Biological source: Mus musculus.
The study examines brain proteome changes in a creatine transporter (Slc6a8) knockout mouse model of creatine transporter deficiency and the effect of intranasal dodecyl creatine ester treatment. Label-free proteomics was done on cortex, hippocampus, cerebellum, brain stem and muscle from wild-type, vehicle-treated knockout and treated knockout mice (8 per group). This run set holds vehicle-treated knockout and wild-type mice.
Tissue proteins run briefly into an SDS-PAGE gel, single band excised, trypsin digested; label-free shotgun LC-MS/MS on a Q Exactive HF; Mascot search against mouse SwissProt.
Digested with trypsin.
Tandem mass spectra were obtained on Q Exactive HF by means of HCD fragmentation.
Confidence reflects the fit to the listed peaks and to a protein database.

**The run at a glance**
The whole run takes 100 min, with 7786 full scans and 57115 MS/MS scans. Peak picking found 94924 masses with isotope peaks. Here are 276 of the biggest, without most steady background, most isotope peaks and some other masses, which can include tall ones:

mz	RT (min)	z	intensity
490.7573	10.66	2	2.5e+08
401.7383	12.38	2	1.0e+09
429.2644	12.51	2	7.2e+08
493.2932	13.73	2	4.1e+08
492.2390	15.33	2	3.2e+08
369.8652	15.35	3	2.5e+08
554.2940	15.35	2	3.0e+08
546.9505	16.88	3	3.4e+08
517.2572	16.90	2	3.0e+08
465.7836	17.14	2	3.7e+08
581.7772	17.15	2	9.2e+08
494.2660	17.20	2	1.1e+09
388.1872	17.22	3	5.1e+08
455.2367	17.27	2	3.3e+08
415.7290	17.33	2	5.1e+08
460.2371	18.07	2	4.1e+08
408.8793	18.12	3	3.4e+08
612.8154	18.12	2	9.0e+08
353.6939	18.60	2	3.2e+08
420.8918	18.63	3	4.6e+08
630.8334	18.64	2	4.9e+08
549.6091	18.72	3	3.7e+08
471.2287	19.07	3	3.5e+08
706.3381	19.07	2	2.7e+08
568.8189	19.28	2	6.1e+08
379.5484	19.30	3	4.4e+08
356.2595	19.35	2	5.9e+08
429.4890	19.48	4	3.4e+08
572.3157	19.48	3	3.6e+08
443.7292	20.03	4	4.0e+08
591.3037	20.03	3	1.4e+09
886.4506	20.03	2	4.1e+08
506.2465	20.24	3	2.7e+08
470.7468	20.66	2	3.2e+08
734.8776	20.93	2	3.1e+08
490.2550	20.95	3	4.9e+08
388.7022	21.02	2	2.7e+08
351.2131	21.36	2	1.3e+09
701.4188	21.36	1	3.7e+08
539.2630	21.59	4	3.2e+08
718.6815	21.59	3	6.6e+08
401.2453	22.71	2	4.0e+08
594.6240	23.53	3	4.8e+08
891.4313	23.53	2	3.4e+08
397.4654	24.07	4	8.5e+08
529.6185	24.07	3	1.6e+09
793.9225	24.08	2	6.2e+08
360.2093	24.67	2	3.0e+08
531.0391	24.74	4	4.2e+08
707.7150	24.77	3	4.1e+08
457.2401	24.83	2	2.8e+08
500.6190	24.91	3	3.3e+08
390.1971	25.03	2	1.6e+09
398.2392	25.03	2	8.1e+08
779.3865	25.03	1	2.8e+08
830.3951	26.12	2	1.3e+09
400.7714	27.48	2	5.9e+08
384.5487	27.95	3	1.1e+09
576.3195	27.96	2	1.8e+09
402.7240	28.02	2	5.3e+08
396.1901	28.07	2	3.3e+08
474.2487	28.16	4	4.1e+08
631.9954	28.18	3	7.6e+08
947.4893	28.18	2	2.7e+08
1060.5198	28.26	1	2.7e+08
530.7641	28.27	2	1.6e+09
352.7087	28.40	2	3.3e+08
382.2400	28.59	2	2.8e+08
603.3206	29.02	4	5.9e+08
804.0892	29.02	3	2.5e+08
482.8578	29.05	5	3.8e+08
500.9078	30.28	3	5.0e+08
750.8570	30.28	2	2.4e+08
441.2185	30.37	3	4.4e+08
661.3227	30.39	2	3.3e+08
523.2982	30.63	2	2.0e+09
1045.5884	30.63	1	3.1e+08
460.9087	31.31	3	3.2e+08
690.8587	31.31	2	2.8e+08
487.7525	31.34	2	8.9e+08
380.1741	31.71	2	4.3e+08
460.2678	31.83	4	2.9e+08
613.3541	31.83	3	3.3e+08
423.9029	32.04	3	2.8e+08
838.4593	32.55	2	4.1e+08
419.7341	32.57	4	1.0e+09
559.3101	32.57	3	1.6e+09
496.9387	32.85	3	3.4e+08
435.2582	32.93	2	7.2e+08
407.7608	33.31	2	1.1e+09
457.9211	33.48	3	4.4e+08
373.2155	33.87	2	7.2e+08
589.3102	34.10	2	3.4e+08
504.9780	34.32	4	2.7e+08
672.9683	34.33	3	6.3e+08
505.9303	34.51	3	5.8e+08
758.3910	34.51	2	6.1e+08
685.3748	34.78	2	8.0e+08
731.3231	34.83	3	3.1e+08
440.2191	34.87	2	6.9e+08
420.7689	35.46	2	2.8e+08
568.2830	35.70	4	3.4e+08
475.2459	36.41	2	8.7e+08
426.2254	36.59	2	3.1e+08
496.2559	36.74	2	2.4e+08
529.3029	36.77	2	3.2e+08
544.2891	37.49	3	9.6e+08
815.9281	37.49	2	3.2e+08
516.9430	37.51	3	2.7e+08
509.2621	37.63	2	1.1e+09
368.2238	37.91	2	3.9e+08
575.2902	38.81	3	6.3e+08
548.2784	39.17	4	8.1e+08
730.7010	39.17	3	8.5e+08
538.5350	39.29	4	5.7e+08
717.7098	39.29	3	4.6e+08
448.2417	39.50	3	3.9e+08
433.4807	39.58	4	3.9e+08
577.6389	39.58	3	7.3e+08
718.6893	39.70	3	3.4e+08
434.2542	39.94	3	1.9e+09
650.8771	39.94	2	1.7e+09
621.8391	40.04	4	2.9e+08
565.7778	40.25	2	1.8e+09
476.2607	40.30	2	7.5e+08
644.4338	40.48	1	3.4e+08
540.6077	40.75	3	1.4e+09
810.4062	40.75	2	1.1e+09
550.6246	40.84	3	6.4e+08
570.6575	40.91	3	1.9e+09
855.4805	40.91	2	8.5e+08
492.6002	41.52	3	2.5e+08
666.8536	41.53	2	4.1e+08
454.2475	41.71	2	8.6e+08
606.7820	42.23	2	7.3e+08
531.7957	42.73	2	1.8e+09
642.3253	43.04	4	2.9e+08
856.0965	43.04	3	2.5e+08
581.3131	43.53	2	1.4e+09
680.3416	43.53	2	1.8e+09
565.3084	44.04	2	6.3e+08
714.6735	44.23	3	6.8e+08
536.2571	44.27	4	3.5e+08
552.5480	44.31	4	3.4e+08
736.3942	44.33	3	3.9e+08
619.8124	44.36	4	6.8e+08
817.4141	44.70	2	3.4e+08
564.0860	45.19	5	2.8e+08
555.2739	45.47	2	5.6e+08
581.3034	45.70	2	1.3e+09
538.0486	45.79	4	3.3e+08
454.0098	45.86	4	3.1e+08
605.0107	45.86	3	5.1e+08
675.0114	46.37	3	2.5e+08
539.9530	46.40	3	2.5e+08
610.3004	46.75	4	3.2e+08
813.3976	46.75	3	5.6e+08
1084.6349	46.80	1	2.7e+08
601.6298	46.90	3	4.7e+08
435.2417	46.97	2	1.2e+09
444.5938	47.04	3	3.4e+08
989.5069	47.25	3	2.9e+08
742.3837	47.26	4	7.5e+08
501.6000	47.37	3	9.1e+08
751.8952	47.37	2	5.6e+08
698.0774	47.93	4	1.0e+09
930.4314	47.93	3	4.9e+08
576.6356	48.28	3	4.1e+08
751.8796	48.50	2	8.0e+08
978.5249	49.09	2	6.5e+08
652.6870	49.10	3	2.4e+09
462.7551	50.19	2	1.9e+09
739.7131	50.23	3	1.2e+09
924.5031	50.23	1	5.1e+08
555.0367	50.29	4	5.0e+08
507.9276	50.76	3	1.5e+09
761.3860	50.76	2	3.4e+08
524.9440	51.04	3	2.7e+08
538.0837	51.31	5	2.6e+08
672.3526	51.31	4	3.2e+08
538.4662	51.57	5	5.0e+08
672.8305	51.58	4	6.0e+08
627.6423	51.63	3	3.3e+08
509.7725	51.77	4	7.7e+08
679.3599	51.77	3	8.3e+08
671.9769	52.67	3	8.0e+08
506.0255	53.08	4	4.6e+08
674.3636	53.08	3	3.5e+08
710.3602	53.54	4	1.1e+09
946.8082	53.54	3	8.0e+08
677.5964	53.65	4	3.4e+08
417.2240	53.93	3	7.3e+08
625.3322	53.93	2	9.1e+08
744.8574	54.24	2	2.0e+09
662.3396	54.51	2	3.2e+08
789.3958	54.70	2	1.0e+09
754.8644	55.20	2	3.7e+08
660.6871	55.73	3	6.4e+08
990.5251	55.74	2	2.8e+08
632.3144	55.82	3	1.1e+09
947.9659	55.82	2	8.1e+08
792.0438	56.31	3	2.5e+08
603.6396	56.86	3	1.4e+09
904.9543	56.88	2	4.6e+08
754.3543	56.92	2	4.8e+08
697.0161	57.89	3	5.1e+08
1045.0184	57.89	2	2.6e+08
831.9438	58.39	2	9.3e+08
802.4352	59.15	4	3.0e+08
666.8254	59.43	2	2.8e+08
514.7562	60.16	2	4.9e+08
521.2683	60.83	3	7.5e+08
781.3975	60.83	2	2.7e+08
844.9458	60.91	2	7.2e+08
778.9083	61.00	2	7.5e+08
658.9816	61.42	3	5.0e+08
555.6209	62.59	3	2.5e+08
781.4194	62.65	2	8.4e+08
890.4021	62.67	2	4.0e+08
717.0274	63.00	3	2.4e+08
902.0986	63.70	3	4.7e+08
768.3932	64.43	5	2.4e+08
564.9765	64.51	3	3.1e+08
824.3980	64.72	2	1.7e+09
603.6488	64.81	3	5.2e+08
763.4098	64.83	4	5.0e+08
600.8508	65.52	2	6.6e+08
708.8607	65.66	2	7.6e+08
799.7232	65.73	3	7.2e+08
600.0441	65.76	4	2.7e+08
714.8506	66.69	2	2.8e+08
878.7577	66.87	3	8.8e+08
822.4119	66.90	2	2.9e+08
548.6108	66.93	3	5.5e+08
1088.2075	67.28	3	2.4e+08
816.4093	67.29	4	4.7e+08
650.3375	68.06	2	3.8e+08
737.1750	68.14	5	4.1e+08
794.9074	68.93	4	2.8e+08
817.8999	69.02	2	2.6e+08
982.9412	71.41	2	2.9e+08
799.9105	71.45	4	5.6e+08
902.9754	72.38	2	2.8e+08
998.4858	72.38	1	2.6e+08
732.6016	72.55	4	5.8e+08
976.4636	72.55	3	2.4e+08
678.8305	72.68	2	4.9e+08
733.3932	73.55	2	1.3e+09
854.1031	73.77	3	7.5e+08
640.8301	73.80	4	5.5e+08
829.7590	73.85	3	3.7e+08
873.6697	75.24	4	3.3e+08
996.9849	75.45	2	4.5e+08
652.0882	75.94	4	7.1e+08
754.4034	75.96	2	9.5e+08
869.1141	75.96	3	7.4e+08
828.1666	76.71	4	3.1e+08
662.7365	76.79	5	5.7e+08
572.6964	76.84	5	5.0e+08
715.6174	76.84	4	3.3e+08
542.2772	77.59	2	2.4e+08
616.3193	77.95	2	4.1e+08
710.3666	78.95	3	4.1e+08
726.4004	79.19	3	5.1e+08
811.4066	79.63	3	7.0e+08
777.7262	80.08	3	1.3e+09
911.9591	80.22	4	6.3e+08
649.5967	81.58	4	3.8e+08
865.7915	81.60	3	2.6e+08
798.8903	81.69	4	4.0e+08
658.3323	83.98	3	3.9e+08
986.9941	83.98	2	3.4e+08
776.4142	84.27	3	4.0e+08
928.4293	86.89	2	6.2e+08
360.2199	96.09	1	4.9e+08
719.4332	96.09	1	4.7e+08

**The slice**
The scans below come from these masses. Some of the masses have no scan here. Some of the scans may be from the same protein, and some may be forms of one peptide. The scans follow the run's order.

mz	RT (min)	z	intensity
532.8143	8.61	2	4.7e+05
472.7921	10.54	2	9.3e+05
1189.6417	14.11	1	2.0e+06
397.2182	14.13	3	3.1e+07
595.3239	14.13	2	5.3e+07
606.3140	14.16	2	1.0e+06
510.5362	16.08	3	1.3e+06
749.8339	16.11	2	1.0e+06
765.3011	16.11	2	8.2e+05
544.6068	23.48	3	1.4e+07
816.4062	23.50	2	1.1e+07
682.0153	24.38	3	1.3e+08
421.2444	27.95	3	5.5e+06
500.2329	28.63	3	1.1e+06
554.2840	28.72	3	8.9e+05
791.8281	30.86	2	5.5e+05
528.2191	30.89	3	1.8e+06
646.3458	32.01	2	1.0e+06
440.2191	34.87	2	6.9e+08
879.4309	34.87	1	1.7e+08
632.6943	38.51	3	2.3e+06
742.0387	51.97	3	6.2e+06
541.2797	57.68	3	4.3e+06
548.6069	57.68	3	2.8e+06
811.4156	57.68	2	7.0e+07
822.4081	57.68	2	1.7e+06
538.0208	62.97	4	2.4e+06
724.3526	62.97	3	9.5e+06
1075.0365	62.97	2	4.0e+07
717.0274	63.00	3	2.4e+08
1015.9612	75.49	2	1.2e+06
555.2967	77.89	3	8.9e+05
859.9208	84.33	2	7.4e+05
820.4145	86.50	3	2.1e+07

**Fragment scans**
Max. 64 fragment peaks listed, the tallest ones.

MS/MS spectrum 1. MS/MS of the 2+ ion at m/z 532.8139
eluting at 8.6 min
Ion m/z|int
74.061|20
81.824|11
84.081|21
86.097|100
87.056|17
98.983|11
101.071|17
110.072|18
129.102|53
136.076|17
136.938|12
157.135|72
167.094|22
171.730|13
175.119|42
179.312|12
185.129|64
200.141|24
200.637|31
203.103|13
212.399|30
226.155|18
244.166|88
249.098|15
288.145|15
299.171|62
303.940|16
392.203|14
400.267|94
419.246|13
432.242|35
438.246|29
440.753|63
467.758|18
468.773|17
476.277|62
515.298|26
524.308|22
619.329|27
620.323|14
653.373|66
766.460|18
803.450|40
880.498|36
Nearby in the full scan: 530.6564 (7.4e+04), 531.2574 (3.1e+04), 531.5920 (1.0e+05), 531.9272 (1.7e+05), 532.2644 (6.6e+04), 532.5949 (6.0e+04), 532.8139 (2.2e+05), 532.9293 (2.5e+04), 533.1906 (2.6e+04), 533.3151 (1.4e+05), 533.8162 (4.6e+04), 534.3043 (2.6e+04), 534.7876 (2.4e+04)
Rank 1: LANLSKH[Carbamidomethyl]PK
How sure: moderate
Other contenders: none found
Source protein: Creatine kinase M-type (Ckm, P07310), if the peptide is right
Explained peaks:
imm K-NH3 84.081
imm L/I 86.097
imm N 87.056
imm H 110.072
y1-H2O 129.102
a2 157.135
b2 185.129
y2-H2O 226.155
y2 244.166
b3 299.171
y7-NH3^2+ 432.242
y3 438.246
y7^2+ 440.753
y8-NH3^2+ 467.758
y8^2+ 476.277
precursor-NH3^2+ 524.308
y5 653.373
y6 766.460
b7-H2O 803.450
y7 880.498

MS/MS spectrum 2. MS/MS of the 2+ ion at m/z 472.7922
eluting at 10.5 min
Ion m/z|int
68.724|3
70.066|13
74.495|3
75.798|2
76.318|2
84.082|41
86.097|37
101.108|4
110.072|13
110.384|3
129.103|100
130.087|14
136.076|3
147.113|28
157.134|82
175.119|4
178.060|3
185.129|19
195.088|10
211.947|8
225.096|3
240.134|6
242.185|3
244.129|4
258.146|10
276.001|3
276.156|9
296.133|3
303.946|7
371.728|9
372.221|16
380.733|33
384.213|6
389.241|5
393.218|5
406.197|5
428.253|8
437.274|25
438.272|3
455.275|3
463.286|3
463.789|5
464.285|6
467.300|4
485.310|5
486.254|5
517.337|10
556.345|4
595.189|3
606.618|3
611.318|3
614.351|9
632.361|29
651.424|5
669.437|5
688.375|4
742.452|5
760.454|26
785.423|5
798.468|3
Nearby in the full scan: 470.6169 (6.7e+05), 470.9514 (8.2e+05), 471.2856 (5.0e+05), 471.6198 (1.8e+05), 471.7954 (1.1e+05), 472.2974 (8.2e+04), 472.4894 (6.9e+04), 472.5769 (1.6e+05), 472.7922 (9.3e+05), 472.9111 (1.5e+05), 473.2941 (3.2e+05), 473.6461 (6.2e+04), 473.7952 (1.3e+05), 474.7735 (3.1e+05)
Rank 1: ALKDKIEK
How sure: very strong
Other contenders: none found
Source protein: Endoplasmin (Hsp90b1, P08113)
Explained peaks:
imm K-NH3 84.082
imm L/I 86.097
imm K 101.108
y1-H2O 129.103
y1-NH3 130.087
y1 147.113
a2 157.134
b2 185.129
int. LK 242.185
int. KD 244.129
y2-H2O 258.146
y2 276.156
y6-H2O^2+ 371.728
y6-NH3^2+ 372.221
y6^2+ 380.733
y3 389.241
b4 428.253
y7^2+ 437.274
precursor-H2O^2+ 463.789
precursor-NH3^2+ 464.285
int. LKDK 485.310
int. DKIE 486.254
y4 517.337
b5 556.345
y5-H2O 614.351
y5 632.361
b6-H2O 651.424
b6 669.437
y6-H2O 742.452
y6 760.454
b7 798.468

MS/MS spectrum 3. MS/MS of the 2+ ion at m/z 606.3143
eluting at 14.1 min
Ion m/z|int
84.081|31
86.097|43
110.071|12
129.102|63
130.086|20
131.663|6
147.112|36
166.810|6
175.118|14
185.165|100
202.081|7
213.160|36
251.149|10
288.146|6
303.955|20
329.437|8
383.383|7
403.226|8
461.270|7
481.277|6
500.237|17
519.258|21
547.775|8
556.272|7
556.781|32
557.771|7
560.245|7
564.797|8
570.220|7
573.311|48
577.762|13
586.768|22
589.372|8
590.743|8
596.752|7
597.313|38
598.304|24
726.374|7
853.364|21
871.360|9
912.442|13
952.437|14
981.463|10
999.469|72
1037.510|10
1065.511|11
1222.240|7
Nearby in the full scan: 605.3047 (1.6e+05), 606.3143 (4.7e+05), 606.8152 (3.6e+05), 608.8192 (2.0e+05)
Rank 1: VLSGEDKSNIK + a sodium ion in place of a proton (+21.982 Da) (site open)
How sure: strong
Other contenders: none found
Source protein: Alpha globin 1 (Hba-a1, Q91VB8)
Explained peaks:
imm K-NH3 84.081
imm L/I 86.097
y1-H2O 129.102
y1-NH3 130.086
y1 147.112
a2 185.165
int. SN 202.081
b2 213.160
y4 461.270
y9^2+ 500.237
y10-H2O^2+ 547.775
y10^2+ 556.781
precursor-H2O^2+ 597.313
y6 726.374
y8 912.442
b9 952.437
y9-H2O 981.463
y9 999.469
b10 1065.511

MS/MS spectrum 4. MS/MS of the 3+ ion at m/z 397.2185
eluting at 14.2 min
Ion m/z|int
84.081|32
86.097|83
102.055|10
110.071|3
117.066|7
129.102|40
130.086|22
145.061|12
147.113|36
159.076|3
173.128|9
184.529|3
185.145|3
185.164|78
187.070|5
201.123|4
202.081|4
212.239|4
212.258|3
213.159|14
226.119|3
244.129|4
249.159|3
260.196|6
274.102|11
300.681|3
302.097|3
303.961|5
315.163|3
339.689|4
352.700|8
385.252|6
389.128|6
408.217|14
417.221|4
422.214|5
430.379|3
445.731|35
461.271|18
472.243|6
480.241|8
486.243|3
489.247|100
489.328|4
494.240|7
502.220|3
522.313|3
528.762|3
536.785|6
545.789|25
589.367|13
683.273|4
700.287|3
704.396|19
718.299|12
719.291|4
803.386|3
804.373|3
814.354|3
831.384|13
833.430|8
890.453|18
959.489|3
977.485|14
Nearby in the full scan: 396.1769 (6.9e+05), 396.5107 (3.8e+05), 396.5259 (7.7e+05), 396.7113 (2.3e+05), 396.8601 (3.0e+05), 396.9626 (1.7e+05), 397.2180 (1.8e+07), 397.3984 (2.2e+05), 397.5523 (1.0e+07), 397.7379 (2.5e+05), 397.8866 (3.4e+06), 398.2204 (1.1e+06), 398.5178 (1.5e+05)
Compared with scan 3, this peptide measures about 21.98 Da lighter. The peaks in common include scan 3's b2, y1 and y4. Shifted by that mass, divided by the ion's charge: that scan's y6 to 704.396, y8 to 890.453, y9 to 977.485, y9^2+ to 489.247, y10^2+ to 545.789.
Rank 1: VLSGEDKSNIK
How sure: very strong
Other contenders: none found
Source protein: Alpha globin 1 (Hba-a1, Q91VB8)
Explained peaks:
imm K-NH3 84.081
imm L/I 86.097
imm E 102.055
int. SG-CO 117.066
y1-H2O 129.102
y1-NH3 130.086
int. SG 145.061
y1 147.113
int. GE-CO 159.076
int. LS-CO 173.128
a2 185.164
int. GE 187.070
int. LS 201.123
int. SN 202.081
b2 213.159
int. DK 244.129
y2 260.196
int. SGE 274.102
int. GED 302.097
int. SNI 315.163
y6^2+ 352.700
int. SGED 389.128
y7-H2O^2+ 408.217
y7^2+ 417.221
y8^2+ 445.731
y4 461.271
y9-H2O^2+ 480.241
y9^2+ 489.247
y10-H2O^2+ 536.785
y10^2+ 545.789
y5 589.367
y6 704.396
y7 833.430
y8 890.453
y9 977.485

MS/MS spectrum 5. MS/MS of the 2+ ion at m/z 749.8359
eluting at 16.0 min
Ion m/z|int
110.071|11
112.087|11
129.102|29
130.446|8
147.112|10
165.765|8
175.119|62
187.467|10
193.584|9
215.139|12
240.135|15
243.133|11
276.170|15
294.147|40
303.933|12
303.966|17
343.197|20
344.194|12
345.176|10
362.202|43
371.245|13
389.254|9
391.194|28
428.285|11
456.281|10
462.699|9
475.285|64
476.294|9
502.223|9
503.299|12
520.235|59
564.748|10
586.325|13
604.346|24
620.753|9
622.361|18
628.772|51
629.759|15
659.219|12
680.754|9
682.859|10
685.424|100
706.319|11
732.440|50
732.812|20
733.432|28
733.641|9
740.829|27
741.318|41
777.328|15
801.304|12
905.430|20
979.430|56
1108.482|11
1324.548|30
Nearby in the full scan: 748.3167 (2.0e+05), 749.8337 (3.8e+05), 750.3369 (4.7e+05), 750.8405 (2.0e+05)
Rank 1: LEEAEKAADESER and a sodium ion in place of a proton (+21.982 Da), position not fixed by the fragments
How sure: strong
Other contenders: none found
Source protein: Tropomyosin beta chain (Tpm2, P58774) (or a close relative)
Explained peaks:
imm R-NH3 112.087
y1 175.119
a2 215.139
b2 243.133
y3 391.194
y4-H2O 502.223
y4 520.235
y11^2+ 628.772
precursor-H2O^2+ 740.829
precursor-NH3^2+ 741.318
y7 777.328
y8 905.430
b9 979.430
b10 1108.482
b12 1324.548

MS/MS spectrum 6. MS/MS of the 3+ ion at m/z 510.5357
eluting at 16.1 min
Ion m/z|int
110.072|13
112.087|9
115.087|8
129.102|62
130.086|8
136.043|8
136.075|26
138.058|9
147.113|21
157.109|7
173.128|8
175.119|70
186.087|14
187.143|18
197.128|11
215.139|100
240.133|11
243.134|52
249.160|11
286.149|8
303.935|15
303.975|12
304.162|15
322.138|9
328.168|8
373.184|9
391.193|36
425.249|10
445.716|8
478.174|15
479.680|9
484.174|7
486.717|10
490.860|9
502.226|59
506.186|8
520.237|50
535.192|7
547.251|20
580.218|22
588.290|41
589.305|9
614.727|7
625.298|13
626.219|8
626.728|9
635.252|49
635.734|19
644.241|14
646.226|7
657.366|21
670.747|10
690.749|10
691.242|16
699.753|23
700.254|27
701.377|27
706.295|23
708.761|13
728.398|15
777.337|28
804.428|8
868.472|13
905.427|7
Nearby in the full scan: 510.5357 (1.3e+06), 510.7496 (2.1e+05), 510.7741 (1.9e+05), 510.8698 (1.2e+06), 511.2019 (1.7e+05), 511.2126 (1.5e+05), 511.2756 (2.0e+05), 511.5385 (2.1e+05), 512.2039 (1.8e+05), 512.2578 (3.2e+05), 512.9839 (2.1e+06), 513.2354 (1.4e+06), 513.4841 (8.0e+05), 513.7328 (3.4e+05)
Relative to scan 5, the neutral mass is about 30.93 Da heavier. The peaks in common include scan 5's b2, y1, y3, y4, y7 and y8. Moved by the same mass, divided by the ion's charge: that scan's y11^2+ to 644.241.
Rank 1: LEEAEKAADESER, carrying an iron(III) ion in place of three protons (+52.911 Da) at an undetermined site
How sure: strong
Other contenders: none found
Source protein: Tropomyosin beta chain (Tpm2, P58774) (or a close relative)
Explained peaks:
imm R-NH3 112.087
y1-H2O 157.109
y1 175.119
a2 215.139
b2 243.134
y2-H2O 286.149
y2 304.162
y3-H2O 373.184
y3 391.193
y4-H2O 502.226
y4 520.237
y5 635.252
y11-NH3^2+ 635.734
y11^2+ 644.241
y12-H2O^2+ 699.753
y12-NH3^2+ 700.254
y6 706.295
y12^2+ 708.761
y7 777.337
y8 905.427

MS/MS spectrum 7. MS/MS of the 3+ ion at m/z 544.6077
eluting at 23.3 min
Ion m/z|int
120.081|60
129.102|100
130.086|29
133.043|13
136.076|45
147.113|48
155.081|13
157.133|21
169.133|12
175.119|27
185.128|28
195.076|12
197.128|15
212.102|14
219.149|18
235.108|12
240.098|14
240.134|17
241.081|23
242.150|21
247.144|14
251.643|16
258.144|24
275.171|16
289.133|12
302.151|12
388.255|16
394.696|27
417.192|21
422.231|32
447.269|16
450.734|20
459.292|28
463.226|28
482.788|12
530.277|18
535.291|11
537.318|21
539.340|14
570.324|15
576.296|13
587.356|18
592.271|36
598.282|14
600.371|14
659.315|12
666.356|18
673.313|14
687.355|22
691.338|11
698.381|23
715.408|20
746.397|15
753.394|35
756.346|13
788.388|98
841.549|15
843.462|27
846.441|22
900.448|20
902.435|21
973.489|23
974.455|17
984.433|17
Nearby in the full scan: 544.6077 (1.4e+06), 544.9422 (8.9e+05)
Rank 1: C[Carbamidomethyl]KQLEEEQQALQK
How sure: very strong
Other contenders: none found
Source protein: Tropomyosin beta chain (Tpm2, P58774)
Explained peaks:
y1-H2O 129.102
y1-NH3 130.086
a1 133.043
y1 147.113
y2-NH3 258.144
y2 275.171
b2 289.133
y3 388.255
b3 417.192
y4 459.292
b4 530.277
y5-NH3 570.324
y5 587.356
b5 659.315
y6-NH3 698.381
y6 715.408
y8 973.489

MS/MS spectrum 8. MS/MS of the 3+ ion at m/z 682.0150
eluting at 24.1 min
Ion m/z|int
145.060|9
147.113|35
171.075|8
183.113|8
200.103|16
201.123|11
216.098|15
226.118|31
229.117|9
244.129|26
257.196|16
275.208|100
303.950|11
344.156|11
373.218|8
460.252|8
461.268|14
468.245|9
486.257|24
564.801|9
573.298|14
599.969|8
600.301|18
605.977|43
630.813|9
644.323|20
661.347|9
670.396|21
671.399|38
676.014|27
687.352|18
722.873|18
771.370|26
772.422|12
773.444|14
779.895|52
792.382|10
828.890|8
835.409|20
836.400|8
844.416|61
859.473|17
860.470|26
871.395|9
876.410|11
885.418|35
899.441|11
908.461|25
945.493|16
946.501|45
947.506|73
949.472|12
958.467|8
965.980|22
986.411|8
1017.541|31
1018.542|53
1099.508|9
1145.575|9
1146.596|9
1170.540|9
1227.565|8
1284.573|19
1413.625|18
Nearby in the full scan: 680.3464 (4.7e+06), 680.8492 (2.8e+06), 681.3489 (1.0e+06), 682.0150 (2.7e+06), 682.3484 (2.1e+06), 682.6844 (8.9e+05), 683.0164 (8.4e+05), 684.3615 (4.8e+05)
Rank 1: no confident match

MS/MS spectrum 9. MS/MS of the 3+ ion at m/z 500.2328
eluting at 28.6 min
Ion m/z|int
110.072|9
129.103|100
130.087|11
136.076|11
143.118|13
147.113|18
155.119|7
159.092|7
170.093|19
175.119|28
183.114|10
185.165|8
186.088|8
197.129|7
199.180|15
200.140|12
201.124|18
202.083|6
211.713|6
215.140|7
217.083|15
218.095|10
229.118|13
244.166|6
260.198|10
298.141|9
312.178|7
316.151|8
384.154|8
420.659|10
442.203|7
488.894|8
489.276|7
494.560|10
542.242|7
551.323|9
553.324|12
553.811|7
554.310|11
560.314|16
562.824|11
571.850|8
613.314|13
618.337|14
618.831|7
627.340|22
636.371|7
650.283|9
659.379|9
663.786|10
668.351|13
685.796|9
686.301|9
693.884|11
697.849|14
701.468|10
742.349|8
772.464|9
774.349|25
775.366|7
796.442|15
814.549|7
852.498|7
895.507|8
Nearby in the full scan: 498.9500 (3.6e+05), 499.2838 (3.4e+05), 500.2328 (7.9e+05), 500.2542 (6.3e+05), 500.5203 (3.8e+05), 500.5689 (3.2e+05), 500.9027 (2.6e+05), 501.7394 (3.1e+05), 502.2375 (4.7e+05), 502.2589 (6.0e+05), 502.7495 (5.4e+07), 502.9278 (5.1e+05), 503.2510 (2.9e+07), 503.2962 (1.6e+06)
Rank 1: KATDAEADVASLNR with a calcium ion in place of two protons (+37.947 Da); the site is not settled
How sure: strong
Other contenders: none found
Source protein: Tropomyosin beta chain (Tpm2, P58774) (or a close relative)
Explained peaks:
y1 175.119
b2-NH3 183.114
b2 200.140
b8^2+ 420.659
y8^2+ 442.203
y4 489.276
precursor-NH3^3+ 494.560
y10^2+ 542.242
y5 560.314
y12^2+ 650.283
y6 659.379
y13^2+ 685.796
y13^2+ isotope 686.301

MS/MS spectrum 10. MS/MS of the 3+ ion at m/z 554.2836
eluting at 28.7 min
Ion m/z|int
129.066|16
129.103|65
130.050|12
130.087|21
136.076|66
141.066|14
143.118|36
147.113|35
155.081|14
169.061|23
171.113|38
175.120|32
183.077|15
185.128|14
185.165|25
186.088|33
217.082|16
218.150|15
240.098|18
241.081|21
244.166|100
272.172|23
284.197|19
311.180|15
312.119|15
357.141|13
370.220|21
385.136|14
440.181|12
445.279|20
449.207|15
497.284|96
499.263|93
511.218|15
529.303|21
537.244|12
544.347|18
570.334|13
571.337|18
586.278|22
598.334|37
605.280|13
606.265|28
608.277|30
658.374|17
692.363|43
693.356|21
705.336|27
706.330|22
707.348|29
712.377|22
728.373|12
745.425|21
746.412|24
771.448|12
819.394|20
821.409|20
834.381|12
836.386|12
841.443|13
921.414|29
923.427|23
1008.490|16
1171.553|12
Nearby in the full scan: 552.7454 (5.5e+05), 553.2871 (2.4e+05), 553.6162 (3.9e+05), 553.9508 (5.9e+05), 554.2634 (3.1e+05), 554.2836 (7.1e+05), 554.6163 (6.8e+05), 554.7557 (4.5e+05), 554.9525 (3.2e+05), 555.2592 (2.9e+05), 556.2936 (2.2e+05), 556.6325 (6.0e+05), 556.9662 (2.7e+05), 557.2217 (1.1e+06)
Rank 1: RAAAEVNQEYGLDPK
How sure: very strong
Other contenders: none found
Source protein: Fumarate hydratase, mitochondrial (Fh, P97807)
Explained peaks:
y1-H2O 129.103
y1-NH3 130.087
imm Y 136.076
y1 147.113
y2 244.166
b4 370.220
int. YGLD 449.207
b5 499.263
y5 529.303
a6 570.334
b11-H2O^2+ 586.278
b6 598.334
y6 692.363
b7 712.377
y7 821.409
b11-H2O 1171.553

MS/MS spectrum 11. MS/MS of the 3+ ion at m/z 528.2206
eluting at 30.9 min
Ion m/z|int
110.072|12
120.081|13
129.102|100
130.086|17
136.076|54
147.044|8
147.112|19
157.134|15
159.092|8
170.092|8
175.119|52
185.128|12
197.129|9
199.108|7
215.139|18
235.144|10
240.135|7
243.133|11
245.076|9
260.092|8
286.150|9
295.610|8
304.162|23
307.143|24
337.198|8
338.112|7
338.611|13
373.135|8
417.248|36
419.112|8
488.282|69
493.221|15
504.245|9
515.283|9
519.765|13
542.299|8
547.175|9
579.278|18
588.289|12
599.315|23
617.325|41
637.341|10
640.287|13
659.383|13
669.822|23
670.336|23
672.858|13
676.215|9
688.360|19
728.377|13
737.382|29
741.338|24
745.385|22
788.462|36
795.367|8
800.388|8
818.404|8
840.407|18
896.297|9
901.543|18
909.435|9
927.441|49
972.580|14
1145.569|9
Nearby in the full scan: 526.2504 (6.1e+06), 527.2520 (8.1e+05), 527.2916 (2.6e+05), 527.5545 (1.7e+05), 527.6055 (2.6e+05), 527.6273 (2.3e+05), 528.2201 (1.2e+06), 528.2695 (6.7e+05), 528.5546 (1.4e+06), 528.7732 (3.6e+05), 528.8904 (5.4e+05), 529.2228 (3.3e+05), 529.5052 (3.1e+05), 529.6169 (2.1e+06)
Rank 1: IGGHGAEYGAEALER + an iron(III) ion in place of three protons (+52.911 Da) (site open)
How sure: strong
Other contenders: none found
Source protein: Alpha globin 1 (Hba-a1, Q91VB8)
Explained peaks:
imm H 110.072
imm Y 136.076
y1 175.119
y2-H2O 286.150
y2 304.162
b7^2+ 338.112
y3 417.248
y4 488.282
y5-H2O 599.315
y5 617.325
y6 688.360
y7 745.385

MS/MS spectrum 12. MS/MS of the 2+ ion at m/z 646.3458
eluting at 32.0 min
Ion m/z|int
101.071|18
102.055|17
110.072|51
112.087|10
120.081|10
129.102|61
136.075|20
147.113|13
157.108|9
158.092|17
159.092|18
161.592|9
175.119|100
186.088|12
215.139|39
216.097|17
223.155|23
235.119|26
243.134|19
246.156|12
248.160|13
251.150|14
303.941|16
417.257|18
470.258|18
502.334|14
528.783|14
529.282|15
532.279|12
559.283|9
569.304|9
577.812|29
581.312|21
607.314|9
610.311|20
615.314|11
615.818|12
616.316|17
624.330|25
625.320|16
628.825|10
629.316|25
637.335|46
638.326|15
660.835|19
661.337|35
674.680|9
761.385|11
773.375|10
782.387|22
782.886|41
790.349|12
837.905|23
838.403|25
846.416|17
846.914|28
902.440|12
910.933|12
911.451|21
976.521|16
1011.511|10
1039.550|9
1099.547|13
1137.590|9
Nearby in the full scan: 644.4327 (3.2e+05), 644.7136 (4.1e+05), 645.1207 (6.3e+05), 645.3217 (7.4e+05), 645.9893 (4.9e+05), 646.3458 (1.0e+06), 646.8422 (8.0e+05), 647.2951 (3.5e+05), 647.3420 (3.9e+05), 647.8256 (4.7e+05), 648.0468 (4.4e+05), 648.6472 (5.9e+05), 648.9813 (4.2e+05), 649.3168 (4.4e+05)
Rank 1: HPKFEEILTR with a sodium ion in place of a proton (+21.982 Da); the site is not settled
How sure: strong
Other contenders: none found
Source protein: Creatine kinase M-type (Ckm, P07310)
Explained peaks:
imm E 102.055
imm H 110.072
imm R-NH3 112.087
imm F 120.081
y1-H2O 157.108
y1-NH3 158.092
y1 175.119
b2 235.119
y4 502.334
y8^2+ 529.282
b9^2+ 559.283
y9-NH3^2+ 569.304
y9^2+ 577.812
precursor-H2O^2+ 637.335
b6 790.349
y7-H2O 911.451
y8-H2O 1039.550
b9-H2O 1099.547
y9-NH3 1137.590

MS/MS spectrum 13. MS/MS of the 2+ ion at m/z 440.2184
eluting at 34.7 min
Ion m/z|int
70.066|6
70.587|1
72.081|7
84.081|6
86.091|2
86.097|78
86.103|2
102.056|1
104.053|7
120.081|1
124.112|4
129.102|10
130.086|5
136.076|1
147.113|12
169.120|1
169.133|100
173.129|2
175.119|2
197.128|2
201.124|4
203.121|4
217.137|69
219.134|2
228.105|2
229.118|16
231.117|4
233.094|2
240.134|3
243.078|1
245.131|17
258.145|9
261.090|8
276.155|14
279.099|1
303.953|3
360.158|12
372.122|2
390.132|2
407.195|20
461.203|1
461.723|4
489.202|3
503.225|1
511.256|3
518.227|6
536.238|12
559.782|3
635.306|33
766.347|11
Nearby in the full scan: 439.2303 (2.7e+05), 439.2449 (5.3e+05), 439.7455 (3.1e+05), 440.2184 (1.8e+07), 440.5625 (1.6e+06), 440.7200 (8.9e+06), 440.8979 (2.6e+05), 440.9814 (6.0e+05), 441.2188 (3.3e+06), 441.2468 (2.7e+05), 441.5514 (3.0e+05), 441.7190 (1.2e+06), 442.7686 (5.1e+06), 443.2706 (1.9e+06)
Rank 1: LMVEMEK
How sure: very strong
Other contenders: none found
Source protein: Creatine kinase M-type (Ckm, P07310)
Explained peaks:
imm V 72.081
imm K-NH3 84.081
imm L/I 86.097
imm E 102.056
imm M 104.053
y1-H2O 129.102
y1-NH3 130.086
y1 147.113
int. VE-CO 201.124
int. MV-CO 203.121
a2 217.137
int. VE 229.118
int. MV 231.117
int. EM-CO 233.094
int. EM-H2O 243.078
b2 245.131
y2-H2O 258.145
int. EM 261.090
y2 276.155
int. MVE 360.158
int. EME-H2O 372.122
int. EME 390.132
y3 407.195
int. VEME 489.202
y4-H2O 518.227
y4 536.238
y5 635.306
y6 766.347

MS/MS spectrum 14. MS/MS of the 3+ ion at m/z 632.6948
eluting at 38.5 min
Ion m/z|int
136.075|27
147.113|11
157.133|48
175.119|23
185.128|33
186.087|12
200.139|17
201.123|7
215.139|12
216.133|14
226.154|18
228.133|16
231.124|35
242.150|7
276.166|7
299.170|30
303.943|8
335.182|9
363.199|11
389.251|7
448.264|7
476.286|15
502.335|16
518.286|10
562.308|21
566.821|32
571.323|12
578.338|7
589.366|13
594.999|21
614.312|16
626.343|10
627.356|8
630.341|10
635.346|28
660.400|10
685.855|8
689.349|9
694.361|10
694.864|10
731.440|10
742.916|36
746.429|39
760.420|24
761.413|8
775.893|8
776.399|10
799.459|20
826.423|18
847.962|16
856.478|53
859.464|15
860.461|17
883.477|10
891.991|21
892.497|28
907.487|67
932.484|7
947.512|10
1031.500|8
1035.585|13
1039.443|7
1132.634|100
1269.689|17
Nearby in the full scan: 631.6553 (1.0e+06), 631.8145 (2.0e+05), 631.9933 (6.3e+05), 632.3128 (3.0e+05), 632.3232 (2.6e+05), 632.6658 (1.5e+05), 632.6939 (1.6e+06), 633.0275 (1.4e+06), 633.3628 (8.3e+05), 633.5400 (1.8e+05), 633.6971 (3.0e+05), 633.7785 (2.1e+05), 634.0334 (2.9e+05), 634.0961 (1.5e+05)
Rank 1: LANLSKHPKFEEILTR
How sure: very strong
Other contenders: none found
Source protein: Creatine kinase M-type (Ckm, P07310)
Explained peaks:
a2 157.133
y1 175.119
b2 185.128
int. AN 186.087
int. NL-CO 200.139
int. LS 201.123
int. LT 215.139
int. SK 216.133
int. PK 226.154
int. NL 228.133
y2 276.166
b3 299.170
y3 389.251
y4 502.335
y9^2+ 566.821
y14^3+ 571.323
y15^3+ 594.999
y10-H2O^2+ 626.343
y10^2+ 635.346
y12^2+ 742.916
b7-H2O 746.429
y6 760.420
y13^2+ 799.459
y14-NH3^2+ 847.962
y14^2+ 856.478
y15-NH3^2+ 883.477
y15^2+ 891.991
y15^2+ isotope 892.497
y7 907.487
y8 1035.585
y9 1132.634
y10 1269.689

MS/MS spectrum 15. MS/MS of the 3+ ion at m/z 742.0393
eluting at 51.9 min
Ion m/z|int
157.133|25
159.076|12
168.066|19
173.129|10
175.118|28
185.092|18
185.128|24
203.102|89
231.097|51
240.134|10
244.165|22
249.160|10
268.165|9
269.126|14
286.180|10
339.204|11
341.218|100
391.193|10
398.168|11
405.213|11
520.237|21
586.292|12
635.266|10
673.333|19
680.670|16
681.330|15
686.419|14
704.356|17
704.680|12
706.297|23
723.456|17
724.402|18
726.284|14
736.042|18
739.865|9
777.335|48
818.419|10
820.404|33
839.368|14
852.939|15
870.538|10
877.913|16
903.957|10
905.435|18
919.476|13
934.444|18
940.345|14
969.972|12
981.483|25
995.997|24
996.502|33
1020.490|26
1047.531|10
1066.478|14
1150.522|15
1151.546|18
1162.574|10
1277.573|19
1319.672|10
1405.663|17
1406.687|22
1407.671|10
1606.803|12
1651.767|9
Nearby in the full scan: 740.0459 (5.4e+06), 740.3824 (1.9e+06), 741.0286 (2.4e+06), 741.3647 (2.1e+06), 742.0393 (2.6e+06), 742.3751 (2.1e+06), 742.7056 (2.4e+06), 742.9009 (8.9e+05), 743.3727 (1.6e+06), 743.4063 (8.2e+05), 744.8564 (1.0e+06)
Against scan 5, this peptide measures about 725.44 Da heavier. Recurring here: scan 5's y1, y3, y4, y7 and y8.
Rank 1: LATALQKLEEAEKAADESER with a sodium ion in place of a proton (+21.982 Da); the site is not settled
How sure: strong
Other contenders: none found
Source protein: Tropomyosin beta chain (Tpm2, P58774) (or a close relative)
Explained peaks:
a2 157.133
y1 175.118
b2 185.128
b3-H2O 268.165
b3 286.180
b4-H2O 339.204
y3 391.193
y4 520.237
y5 635.266
y18^3+ 680.670
y6 706.297
b13^2+ 724.402
precursor-H2O^3+ 736.042
y7 777.335
b16^2+ 852.939
y15^2+ 877.913
y8 905.435
y16^2+ 934.444
y17^2+ 969.972
y18^2+ 1020.490
b12 1319.672

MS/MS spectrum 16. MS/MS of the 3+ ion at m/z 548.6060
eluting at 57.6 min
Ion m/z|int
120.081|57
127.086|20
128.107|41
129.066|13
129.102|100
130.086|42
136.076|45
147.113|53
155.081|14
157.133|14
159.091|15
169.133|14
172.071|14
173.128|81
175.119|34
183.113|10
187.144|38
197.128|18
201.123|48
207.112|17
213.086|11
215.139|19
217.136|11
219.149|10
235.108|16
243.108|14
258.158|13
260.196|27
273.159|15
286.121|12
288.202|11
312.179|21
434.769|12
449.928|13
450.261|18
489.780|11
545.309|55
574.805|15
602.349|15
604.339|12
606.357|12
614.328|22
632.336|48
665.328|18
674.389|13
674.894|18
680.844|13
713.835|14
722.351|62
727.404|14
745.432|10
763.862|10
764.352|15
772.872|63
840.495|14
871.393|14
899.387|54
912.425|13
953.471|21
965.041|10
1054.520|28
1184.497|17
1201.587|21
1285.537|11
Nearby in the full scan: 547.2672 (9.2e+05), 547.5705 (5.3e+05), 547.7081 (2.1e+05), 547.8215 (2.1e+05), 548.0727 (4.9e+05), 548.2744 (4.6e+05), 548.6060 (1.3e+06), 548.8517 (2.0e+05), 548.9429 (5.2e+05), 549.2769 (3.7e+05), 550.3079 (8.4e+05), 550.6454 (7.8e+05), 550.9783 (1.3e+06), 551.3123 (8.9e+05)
Rank 1: VTNGAFTGEISPGMIK with a sodium ion in place of a proton (+21.982 Da) (unlocalised)
How sure: strong
Other contenders: none found
Source protein: Triosephosphate isomerase (Tpi1, P17751)
Explained peaks:
imm F 120.081
int. PG-CO 127.086
int. GA 129.066
y1-H2O 129.102
y1-NH3 130.086
y1 147.113
int. PG 155.081
int. NG 172.071
a2 173.128
b2-H2O 183.113
b2 201.123
int. NGA 243.108
y2 260.196
y5^2+ 273.159
int. PGM 286.121
y5 545.309
y6-H2O 614.328
y13^2+ 665.328
y14-NH3^2+ 713.835
y14^2+ 722.351
y7 745.432
y15-H2O^2+ 763.862
y15-NH3^2+ 764.352
y15^2+ 772.872
a9 871.393
b9 899.387
y9 953.471
y10 1054.520
y11 1201.587

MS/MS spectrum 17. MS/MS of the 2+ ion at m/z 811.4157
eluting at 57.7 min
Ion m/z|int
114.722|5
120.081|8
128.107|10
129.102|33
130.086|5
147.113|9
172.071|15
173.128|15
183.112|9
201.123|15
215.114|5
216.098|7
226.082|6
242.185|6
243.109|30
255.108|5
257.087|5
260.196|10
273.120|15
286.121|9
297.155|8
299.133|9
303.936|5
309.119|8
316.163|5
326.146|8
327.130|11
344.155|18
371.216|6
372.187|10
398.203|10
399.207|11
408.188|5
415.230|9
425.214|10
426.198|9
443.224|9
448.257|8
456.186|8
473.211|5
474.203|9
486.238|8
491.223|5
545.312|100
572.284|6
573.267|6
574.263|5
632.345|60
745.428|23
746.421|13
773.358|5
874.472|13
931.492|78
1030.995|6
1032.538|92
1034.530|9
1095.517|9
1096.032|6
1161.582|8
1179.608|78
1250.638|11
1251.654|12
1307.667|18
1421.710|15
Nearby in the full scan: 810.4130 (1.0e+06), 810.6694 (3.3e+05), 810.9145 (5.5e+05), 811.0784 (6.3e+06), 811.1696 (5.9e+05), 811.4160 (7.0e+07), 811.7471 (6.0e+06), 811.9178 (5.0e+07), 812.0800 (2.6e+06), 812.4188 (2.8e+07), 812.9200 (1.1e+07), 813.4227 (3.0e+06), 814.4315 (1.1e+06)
Against scan 16, this peptide measures about 21.98 Da lighter. Recurring here: that scan's b2, y1, y2, y5 and y7. Shifted by that mass: scan 16's y9 to 931.492, y10 to 1032.538, y11 to 1179.608.
Rank 1: VTNGAFTGEISPGMIK
How sure: very strong
Other contenders: none found
Source protein: Triosephosphate isomerase (Tpi1, P17751)
Explained peaks:
imm F 120.081
y1-H2O 129.102
y1-NH3 130.086
y1 147.113
int. NG 172.071
a2 173.128
b2-H2O 183.112
b2 201.123
int. TN 216.098
y2-H2O 242.185
int. NGA 243.109
int. TNG-H2O 255.108
y2 260.196
int. TNG 273.120
int. PGM 286.121
b3-H2O 297.155
int. TNGA 344.155
b4 372.187
int. PGMI 399.207
a5 415.230
b5-H2O 425.214
b5-NH3 426.198
b5 443.224
y4 448.257
y5 545.312
b6-H2O 572.284
b6-NH3 573.267
y6 632.345
y7 745.428
y8 874.472
y9 931.492
y10 1032.538
y11 1179.608
y12 1250.638
y13 1307.667
y14 1421.710

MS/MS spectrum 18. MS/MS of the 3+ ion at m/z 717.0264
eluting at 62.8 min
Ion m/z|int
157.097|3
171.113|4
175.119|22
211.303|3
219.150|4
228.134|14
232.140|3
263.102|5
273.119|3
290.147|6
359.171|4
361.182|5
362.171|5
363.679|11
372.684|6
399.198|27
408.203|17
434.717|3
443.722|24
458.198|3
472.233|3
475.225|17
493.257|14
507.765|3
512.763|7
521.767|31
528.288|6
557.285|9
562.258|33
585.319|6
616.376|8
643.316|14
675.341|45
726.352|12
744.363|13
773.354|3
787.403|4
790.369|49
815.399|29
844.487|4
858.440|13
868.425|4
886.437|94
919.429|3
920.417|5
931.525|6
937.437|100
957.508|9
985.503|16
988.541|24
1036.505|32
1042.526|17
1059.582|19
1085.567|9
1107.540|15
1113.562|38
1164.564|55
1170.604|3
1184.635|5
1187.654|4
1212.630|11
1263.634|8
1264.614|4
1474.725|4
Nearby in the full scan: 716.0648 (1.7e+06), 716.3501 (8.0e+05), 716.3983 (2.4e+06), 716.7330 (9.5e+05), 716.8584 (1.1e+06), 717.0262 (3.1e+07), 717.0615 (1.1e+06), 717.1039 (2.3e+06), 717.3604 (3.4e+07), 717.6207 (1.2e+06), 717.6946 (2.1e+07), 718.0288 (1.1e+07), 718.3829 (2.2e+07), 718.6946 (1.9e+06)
Rank 1: RGTGGVDTAAVGAVFDISNADR
How sure: very strong
Other contenders: none found
Source protein: Creatine kinase M-type (Ckm, P07310)
Explained peaks:
int. GV 157.097
int. AV 171.113
y1 175.119
int. AVG 228.134
int. FD 263.102
y2-NH3 273.119
y2 290.147
y3 361.182
int. VFD 362.171
b8-H2O^2+ 363.679
b8^2+ 372.684
b9-H2O^2+ 399.198
b9^2+ 408.203
b10-H2O^2+ 434.717
b10^2+ 443.722
y4-NH3 458.198
y4 475.225
b11^2+ 493.257
b12-H2O^2+ 512.763
b12^2+ 521.767
b6 528.288
b13^2+ 557.285
y5 562.258
b7 643.316
y6 675.341
b8-H2O 726.352
b8 744.363
a9 787.403
y7 790.369
b9 815.399
a10 858.440
b10-H2O 868.425
b10 886.437
y8-H2O 919.429
y8-NH3 920.417
y8 937.437
a11 957.508
b11 985.503
y9 1036.505
b12 1042.526
a13 1085.567
y10 1107.540
b13 1113.562
y11 1164.564
a14 1184.635
b14 1212.630
y12 1263.634
b16 1474.725

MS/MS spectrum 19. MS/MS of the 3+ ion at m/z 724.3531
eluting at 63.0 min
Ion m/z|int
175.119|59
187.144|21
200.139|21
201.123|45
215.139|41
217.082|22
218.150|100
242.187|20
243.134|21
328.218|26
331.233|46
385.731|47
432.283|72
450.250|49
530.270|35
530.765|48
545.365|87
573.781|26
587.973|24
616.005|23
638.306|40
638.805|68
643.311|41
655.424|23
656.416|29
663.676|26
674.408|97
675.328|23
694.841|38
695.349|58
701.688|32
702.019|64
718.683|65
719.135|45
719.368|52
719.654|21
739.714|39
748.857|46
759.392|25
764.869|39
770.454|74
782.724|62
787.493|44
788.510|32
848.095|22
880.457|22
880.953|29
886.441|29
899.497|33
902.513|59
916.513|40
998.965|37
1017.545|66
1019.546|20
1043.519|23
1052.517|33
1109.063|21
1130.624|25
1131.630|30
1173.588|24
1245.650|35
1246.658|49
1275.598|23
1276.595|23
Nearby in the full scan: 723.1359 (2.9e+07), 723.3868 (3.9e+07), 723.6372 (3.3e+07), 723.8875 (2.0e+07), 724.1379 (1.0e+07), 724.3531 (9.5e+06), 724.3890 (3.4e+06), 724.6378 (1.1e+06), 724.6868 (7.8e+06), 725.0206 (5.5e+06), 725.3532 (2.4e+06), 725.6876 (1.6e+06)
Rank 1: unknown

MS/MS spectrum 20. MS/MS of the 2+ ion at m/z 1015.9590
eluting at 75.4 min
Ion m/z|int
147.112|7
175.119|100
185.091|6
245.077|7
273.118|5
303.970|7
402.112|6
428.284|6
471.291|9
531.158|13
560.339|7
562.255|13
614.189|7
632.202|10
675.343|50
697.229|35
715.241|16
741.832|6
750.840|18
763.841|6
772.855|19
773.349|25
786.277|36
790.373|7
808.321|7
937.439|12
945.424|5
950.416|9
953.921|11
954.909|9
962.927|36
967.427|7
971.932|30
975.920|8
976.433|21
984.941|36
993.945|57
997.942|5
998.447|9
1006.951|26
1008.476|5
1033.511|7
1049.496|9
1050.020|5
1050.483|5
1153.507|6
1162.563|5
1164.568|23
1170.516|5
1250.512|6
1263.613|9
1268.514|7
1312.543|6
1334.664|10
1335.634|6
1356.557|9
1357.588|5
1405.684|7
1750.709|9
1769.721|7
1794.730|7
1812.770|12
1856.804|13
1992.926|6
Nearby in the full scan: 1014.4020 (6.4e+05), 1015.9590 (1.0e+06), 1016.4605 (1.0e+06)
Against scan 18, the neutral mass is about 118.15 Da lighter. The peaks in common include scan 18's y1, y5, y6, y7, y8, y11 and y12. Shifted by that mass: scan 18's b16 to 1356.557 (b15 here).
Rank 1: GTGGVDTAAVGAVFDISNADR with a calcium ion in place of two protons (+37.947 Da) (unlocalised)
How sure: strong
Other contenders: none found
Source protein: Creatine kinase M-type (Ckm, P07310)
Explained peaks:
y1 175.119
b4 273.118
y5 562.255
y6 675.343
y7-NH3 773.349
y7 790.373
y8 937.439
precursor-H2O^2+ 1006.951
y11 1164.568
y12 1263.613
y13 1334.664
b15 1356.557
y14 1405.684
b20 1856.804

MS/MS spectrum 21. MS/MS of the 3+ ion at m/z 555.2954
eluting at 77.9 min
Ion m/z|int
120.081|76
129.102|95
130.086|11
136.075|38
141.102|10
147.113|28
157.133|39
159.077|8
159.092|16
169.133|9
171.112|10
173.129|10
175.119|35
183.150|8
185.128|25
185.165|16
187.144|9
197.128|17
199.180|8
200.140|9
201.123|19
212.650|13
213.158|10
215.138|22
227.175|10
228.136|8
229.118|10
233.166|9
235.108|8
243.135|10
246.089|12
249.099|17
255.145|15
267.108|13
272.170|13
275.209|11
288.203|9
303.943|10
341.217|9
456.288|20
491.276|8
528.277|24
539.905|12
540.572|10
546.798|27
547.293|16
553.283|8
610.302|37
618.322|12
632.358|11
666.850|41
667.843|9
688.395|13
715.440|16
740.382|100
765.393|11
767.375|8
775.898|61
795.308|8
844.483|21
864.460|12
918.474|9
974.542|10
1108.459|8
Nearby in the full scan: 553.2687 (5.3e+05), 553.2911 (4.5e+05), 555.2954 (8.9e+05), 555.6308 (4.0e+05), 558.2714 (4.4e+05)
Rank 1: LAFLNVQAAEEALPR with a sodium ion in place of a proton (+21.982 Da) (unlocalised)
How sure: strong
Other contenders: none found
Source protein: Glycerol-3-phosphate dehydrogenase, mitochondrial (Gpd2, Q64521)
Explained peaks:
imm F 120.081
a2 157.133
y1 175.119
b2 185.128
y2-NH3 255.145
y2 272.170
y4 456.288
y10^2+ 553.283
y11^2+ 610.302
y12^2+ 666.850
y13^2+ 740.382
y14^2+ 775.898

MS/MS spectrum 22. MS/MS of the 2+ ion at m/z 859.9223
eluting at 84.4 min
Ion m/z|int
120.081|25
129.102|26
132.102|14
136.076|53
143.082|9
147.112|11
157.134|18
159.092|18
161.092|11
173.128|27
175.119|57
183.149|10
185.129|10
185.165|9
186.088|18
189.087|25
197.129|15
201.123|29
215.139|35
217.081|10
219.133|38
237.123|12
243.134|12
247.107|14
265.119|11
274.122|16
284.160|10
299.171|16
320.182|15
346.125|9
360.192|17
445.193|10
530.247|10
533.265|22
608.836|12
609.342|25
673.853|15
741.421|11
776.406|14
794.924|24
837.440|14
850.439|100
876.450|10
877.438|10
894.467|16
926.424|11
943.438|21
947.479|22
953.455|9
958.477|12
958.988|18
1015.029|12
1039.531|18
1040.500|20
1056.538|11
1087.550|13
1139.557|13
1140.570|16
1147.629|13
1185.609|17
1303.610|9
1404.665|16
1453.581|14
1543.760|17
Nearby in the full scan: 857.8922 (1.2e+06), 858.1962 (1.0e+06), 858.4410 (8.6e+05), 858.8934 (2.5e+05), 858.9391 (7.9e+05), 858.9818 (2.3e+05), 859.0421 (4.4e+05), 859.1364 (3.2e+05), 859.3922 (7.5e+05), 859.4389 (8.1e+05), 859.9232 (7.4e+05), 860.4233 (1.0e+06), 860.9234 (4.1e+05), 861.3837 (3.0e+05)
Rank 1: AISEELDNALN[Deamidated]DITSL
How sure: strong
Other contenders: none found
Source protein: Tropomyosin beta chain (Tpm2, P58774)
Explained peaks:
y1 132.102
a2 157.134
b2 185.129
y2-H2O 201.123
y2 219.133
y3 320.182
b5 530.247
y7 776.406
b9 943.438

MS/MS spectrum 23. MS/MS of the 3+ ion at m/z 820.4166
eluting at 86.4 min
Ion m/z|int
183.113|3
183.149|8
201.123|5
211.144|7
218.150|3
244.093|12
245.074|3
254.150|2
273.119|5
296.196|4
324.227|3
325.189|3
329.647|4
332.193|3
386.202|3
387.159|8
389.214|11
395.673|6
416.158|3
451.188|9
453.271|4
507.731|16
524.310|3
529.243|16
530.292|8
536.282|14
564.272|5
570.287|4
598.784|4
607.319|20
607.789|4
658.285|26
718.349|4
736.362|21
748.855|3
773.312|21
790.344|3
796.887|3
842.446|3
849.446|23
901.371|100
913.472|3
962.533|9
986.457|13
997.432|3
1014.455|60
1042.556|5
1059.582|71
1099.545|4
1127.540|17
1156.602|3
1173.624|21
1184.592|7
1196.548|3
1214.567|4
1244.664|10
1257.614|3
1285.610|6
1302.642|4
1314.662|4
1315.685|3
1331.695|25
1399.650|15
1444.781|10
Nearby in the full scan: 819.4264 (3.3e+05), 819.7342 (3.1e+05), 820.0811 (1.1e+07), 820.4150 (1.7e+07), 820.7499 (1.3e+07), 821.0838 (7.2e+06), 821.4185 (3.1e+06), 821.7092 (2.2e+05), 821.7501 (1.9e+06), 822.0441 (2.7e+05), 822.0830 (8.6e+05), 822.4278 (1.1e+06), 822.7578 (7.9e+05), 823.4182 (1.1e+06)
Rank 1: unassigned

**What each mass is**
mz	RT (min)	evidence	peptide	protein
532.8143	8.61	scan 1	LANLSKH[Carbamidomethyl]PK (uncertain)	Ckm, if the peptide is right
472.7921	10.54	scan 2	ALKDKIEK	Hsp90b1
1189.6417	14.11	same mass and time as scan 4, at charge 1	VLSGEDKSNIK	Hba-a1
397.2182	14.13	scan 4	VLSGEDKSNIK	Hba-a1
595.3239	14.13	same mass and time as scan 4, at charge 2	VLSGEDKSNIK	Hba-a1
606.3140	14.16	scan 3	VLSGEDKSNIK plus a sodium ion in place of a proton (+21.982 Da), site not determined	Hba-a1
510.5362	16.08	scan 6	LEEAEKAADESER with an iron(III) ion in place of three protons (+52.911 Da); the site is not settled	Tpm2 (or a close relative)
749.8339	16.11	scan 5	LEEAEKAADESER, carrying a sodium ion in place of a proton (+21.982 Da) at an undetermined site	Tpm2 (or a close relative)
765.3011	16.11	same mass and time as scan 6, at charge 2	LEEAEKAADESER with an iron(III) ion in place of three protons (+52.911 Da) (unlocalised)	Tpm2 (or a close relative)
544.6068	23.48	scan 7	C[Carbamidomethyl]KQLEEEQQALQK	Tpm2
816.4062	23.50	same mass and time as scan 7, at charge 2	C[Carbamidomethyl]KQLEEEQQALQK	Tpm2
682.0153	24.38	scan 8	unlabelled	-
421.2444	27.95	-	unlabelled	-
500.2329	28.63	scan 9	KATDAEADVASLNR + a calcium ion in place of two protons (+37.947 Da) (site open)	Tpm2 (or a close relative)
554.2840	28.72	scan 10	RAAAEVNQEYGLDPK	Fh
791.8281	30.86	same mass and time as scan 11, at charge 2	IGGHGAEYGAEALER and an iron(III) ion in place of three protons (+52.911 Da), position not fixed by the fragments	Hba-a1
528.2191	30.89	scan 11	IGGHGAEYGAEALER with an iron(III) ion in place of three protons (+52.911 Da) (unlocalised)	Hba-a1
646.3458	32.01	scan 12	HPKFEEILTR and a sodium ion in place of a proton (+21.982 Da), position not fixed by the fragments	Ckm
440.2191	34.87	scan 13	LMVEMEK	Ckm
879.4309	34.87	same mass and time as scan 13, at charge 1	LMVEMEK	Ckm
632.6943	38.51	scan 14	LANLSKHPKFEEILTR	Ckm
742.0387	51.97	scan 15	LATALQKLEEAEKAADESER and a sodium ion in place of a proton (+21.982 Da), position not fixed by the fragments	Tpm2 (or a close relative)
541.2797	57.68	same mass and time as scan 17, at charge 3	VTNGAFTGEISPGMIK	Tpi1
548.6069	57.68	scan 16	VTNGAFTGEISPGMIK plus a sodium ion in place of a proton (+21.982 Da), site not determined	Tpi1
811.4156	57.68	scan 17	VTNGAFTGEISPGMIK	Tpi1
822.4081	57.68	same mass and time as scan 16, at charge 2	VTNGAFTGEISPGMIK with a sodium ion in place of a proton (+21.982 Da) (unlocalised)	Tpi1
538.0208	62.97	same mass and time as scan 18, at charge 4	RGTGGVDTAAVGAVFDISNADR	Ckm
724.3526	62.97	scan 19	unlabelled	-
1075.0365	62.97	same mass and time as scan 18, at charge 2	RGTGGVDTAAVGAVFDISNADR	Ckm
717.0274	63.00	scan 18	RGTGGVDTAAVGAVFDISNADR	Ckm
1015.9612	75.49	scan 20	GTGGVDTAAVGAVFDISNADR with a calcium ion in place of two protons (+37.947 Da) (unlocalised)	Ckm
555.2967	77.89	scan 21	LAFLNVQAAEEALPR plus a sodium ion in place of a proton (+21.982 Da), site not determined	Gpd2
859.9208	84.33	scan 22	AISEELDNALN[Deamidated]DITSL	Tpm2
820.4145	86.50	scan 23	unlabelled	-

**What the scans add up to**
- Scans 3, 4 and 11: 2 peptides of Alpha globin 1 (Hba-a1, Q91VB8). These scans cover residues 2-12 and 18-32 of its 142 residues.
- Scans 5, 6, 7, 9, 15 and 22: 5 peptides of Tropomyosin beta chain (Tpm2, P58774). These scans cover residues 36-48, 77-90, 106-125 and 269-284 of its 284 residues. 3 of the peptides could also come from a close relative.
- Scans 12, 13, 14, 18 and 20: 5 peptides of Creatine kinase M-type (Ckm, P07310). These scans cover residues 299-314, 320-341 and 359-365 of its 381 residues. Scan 1 may belong here too.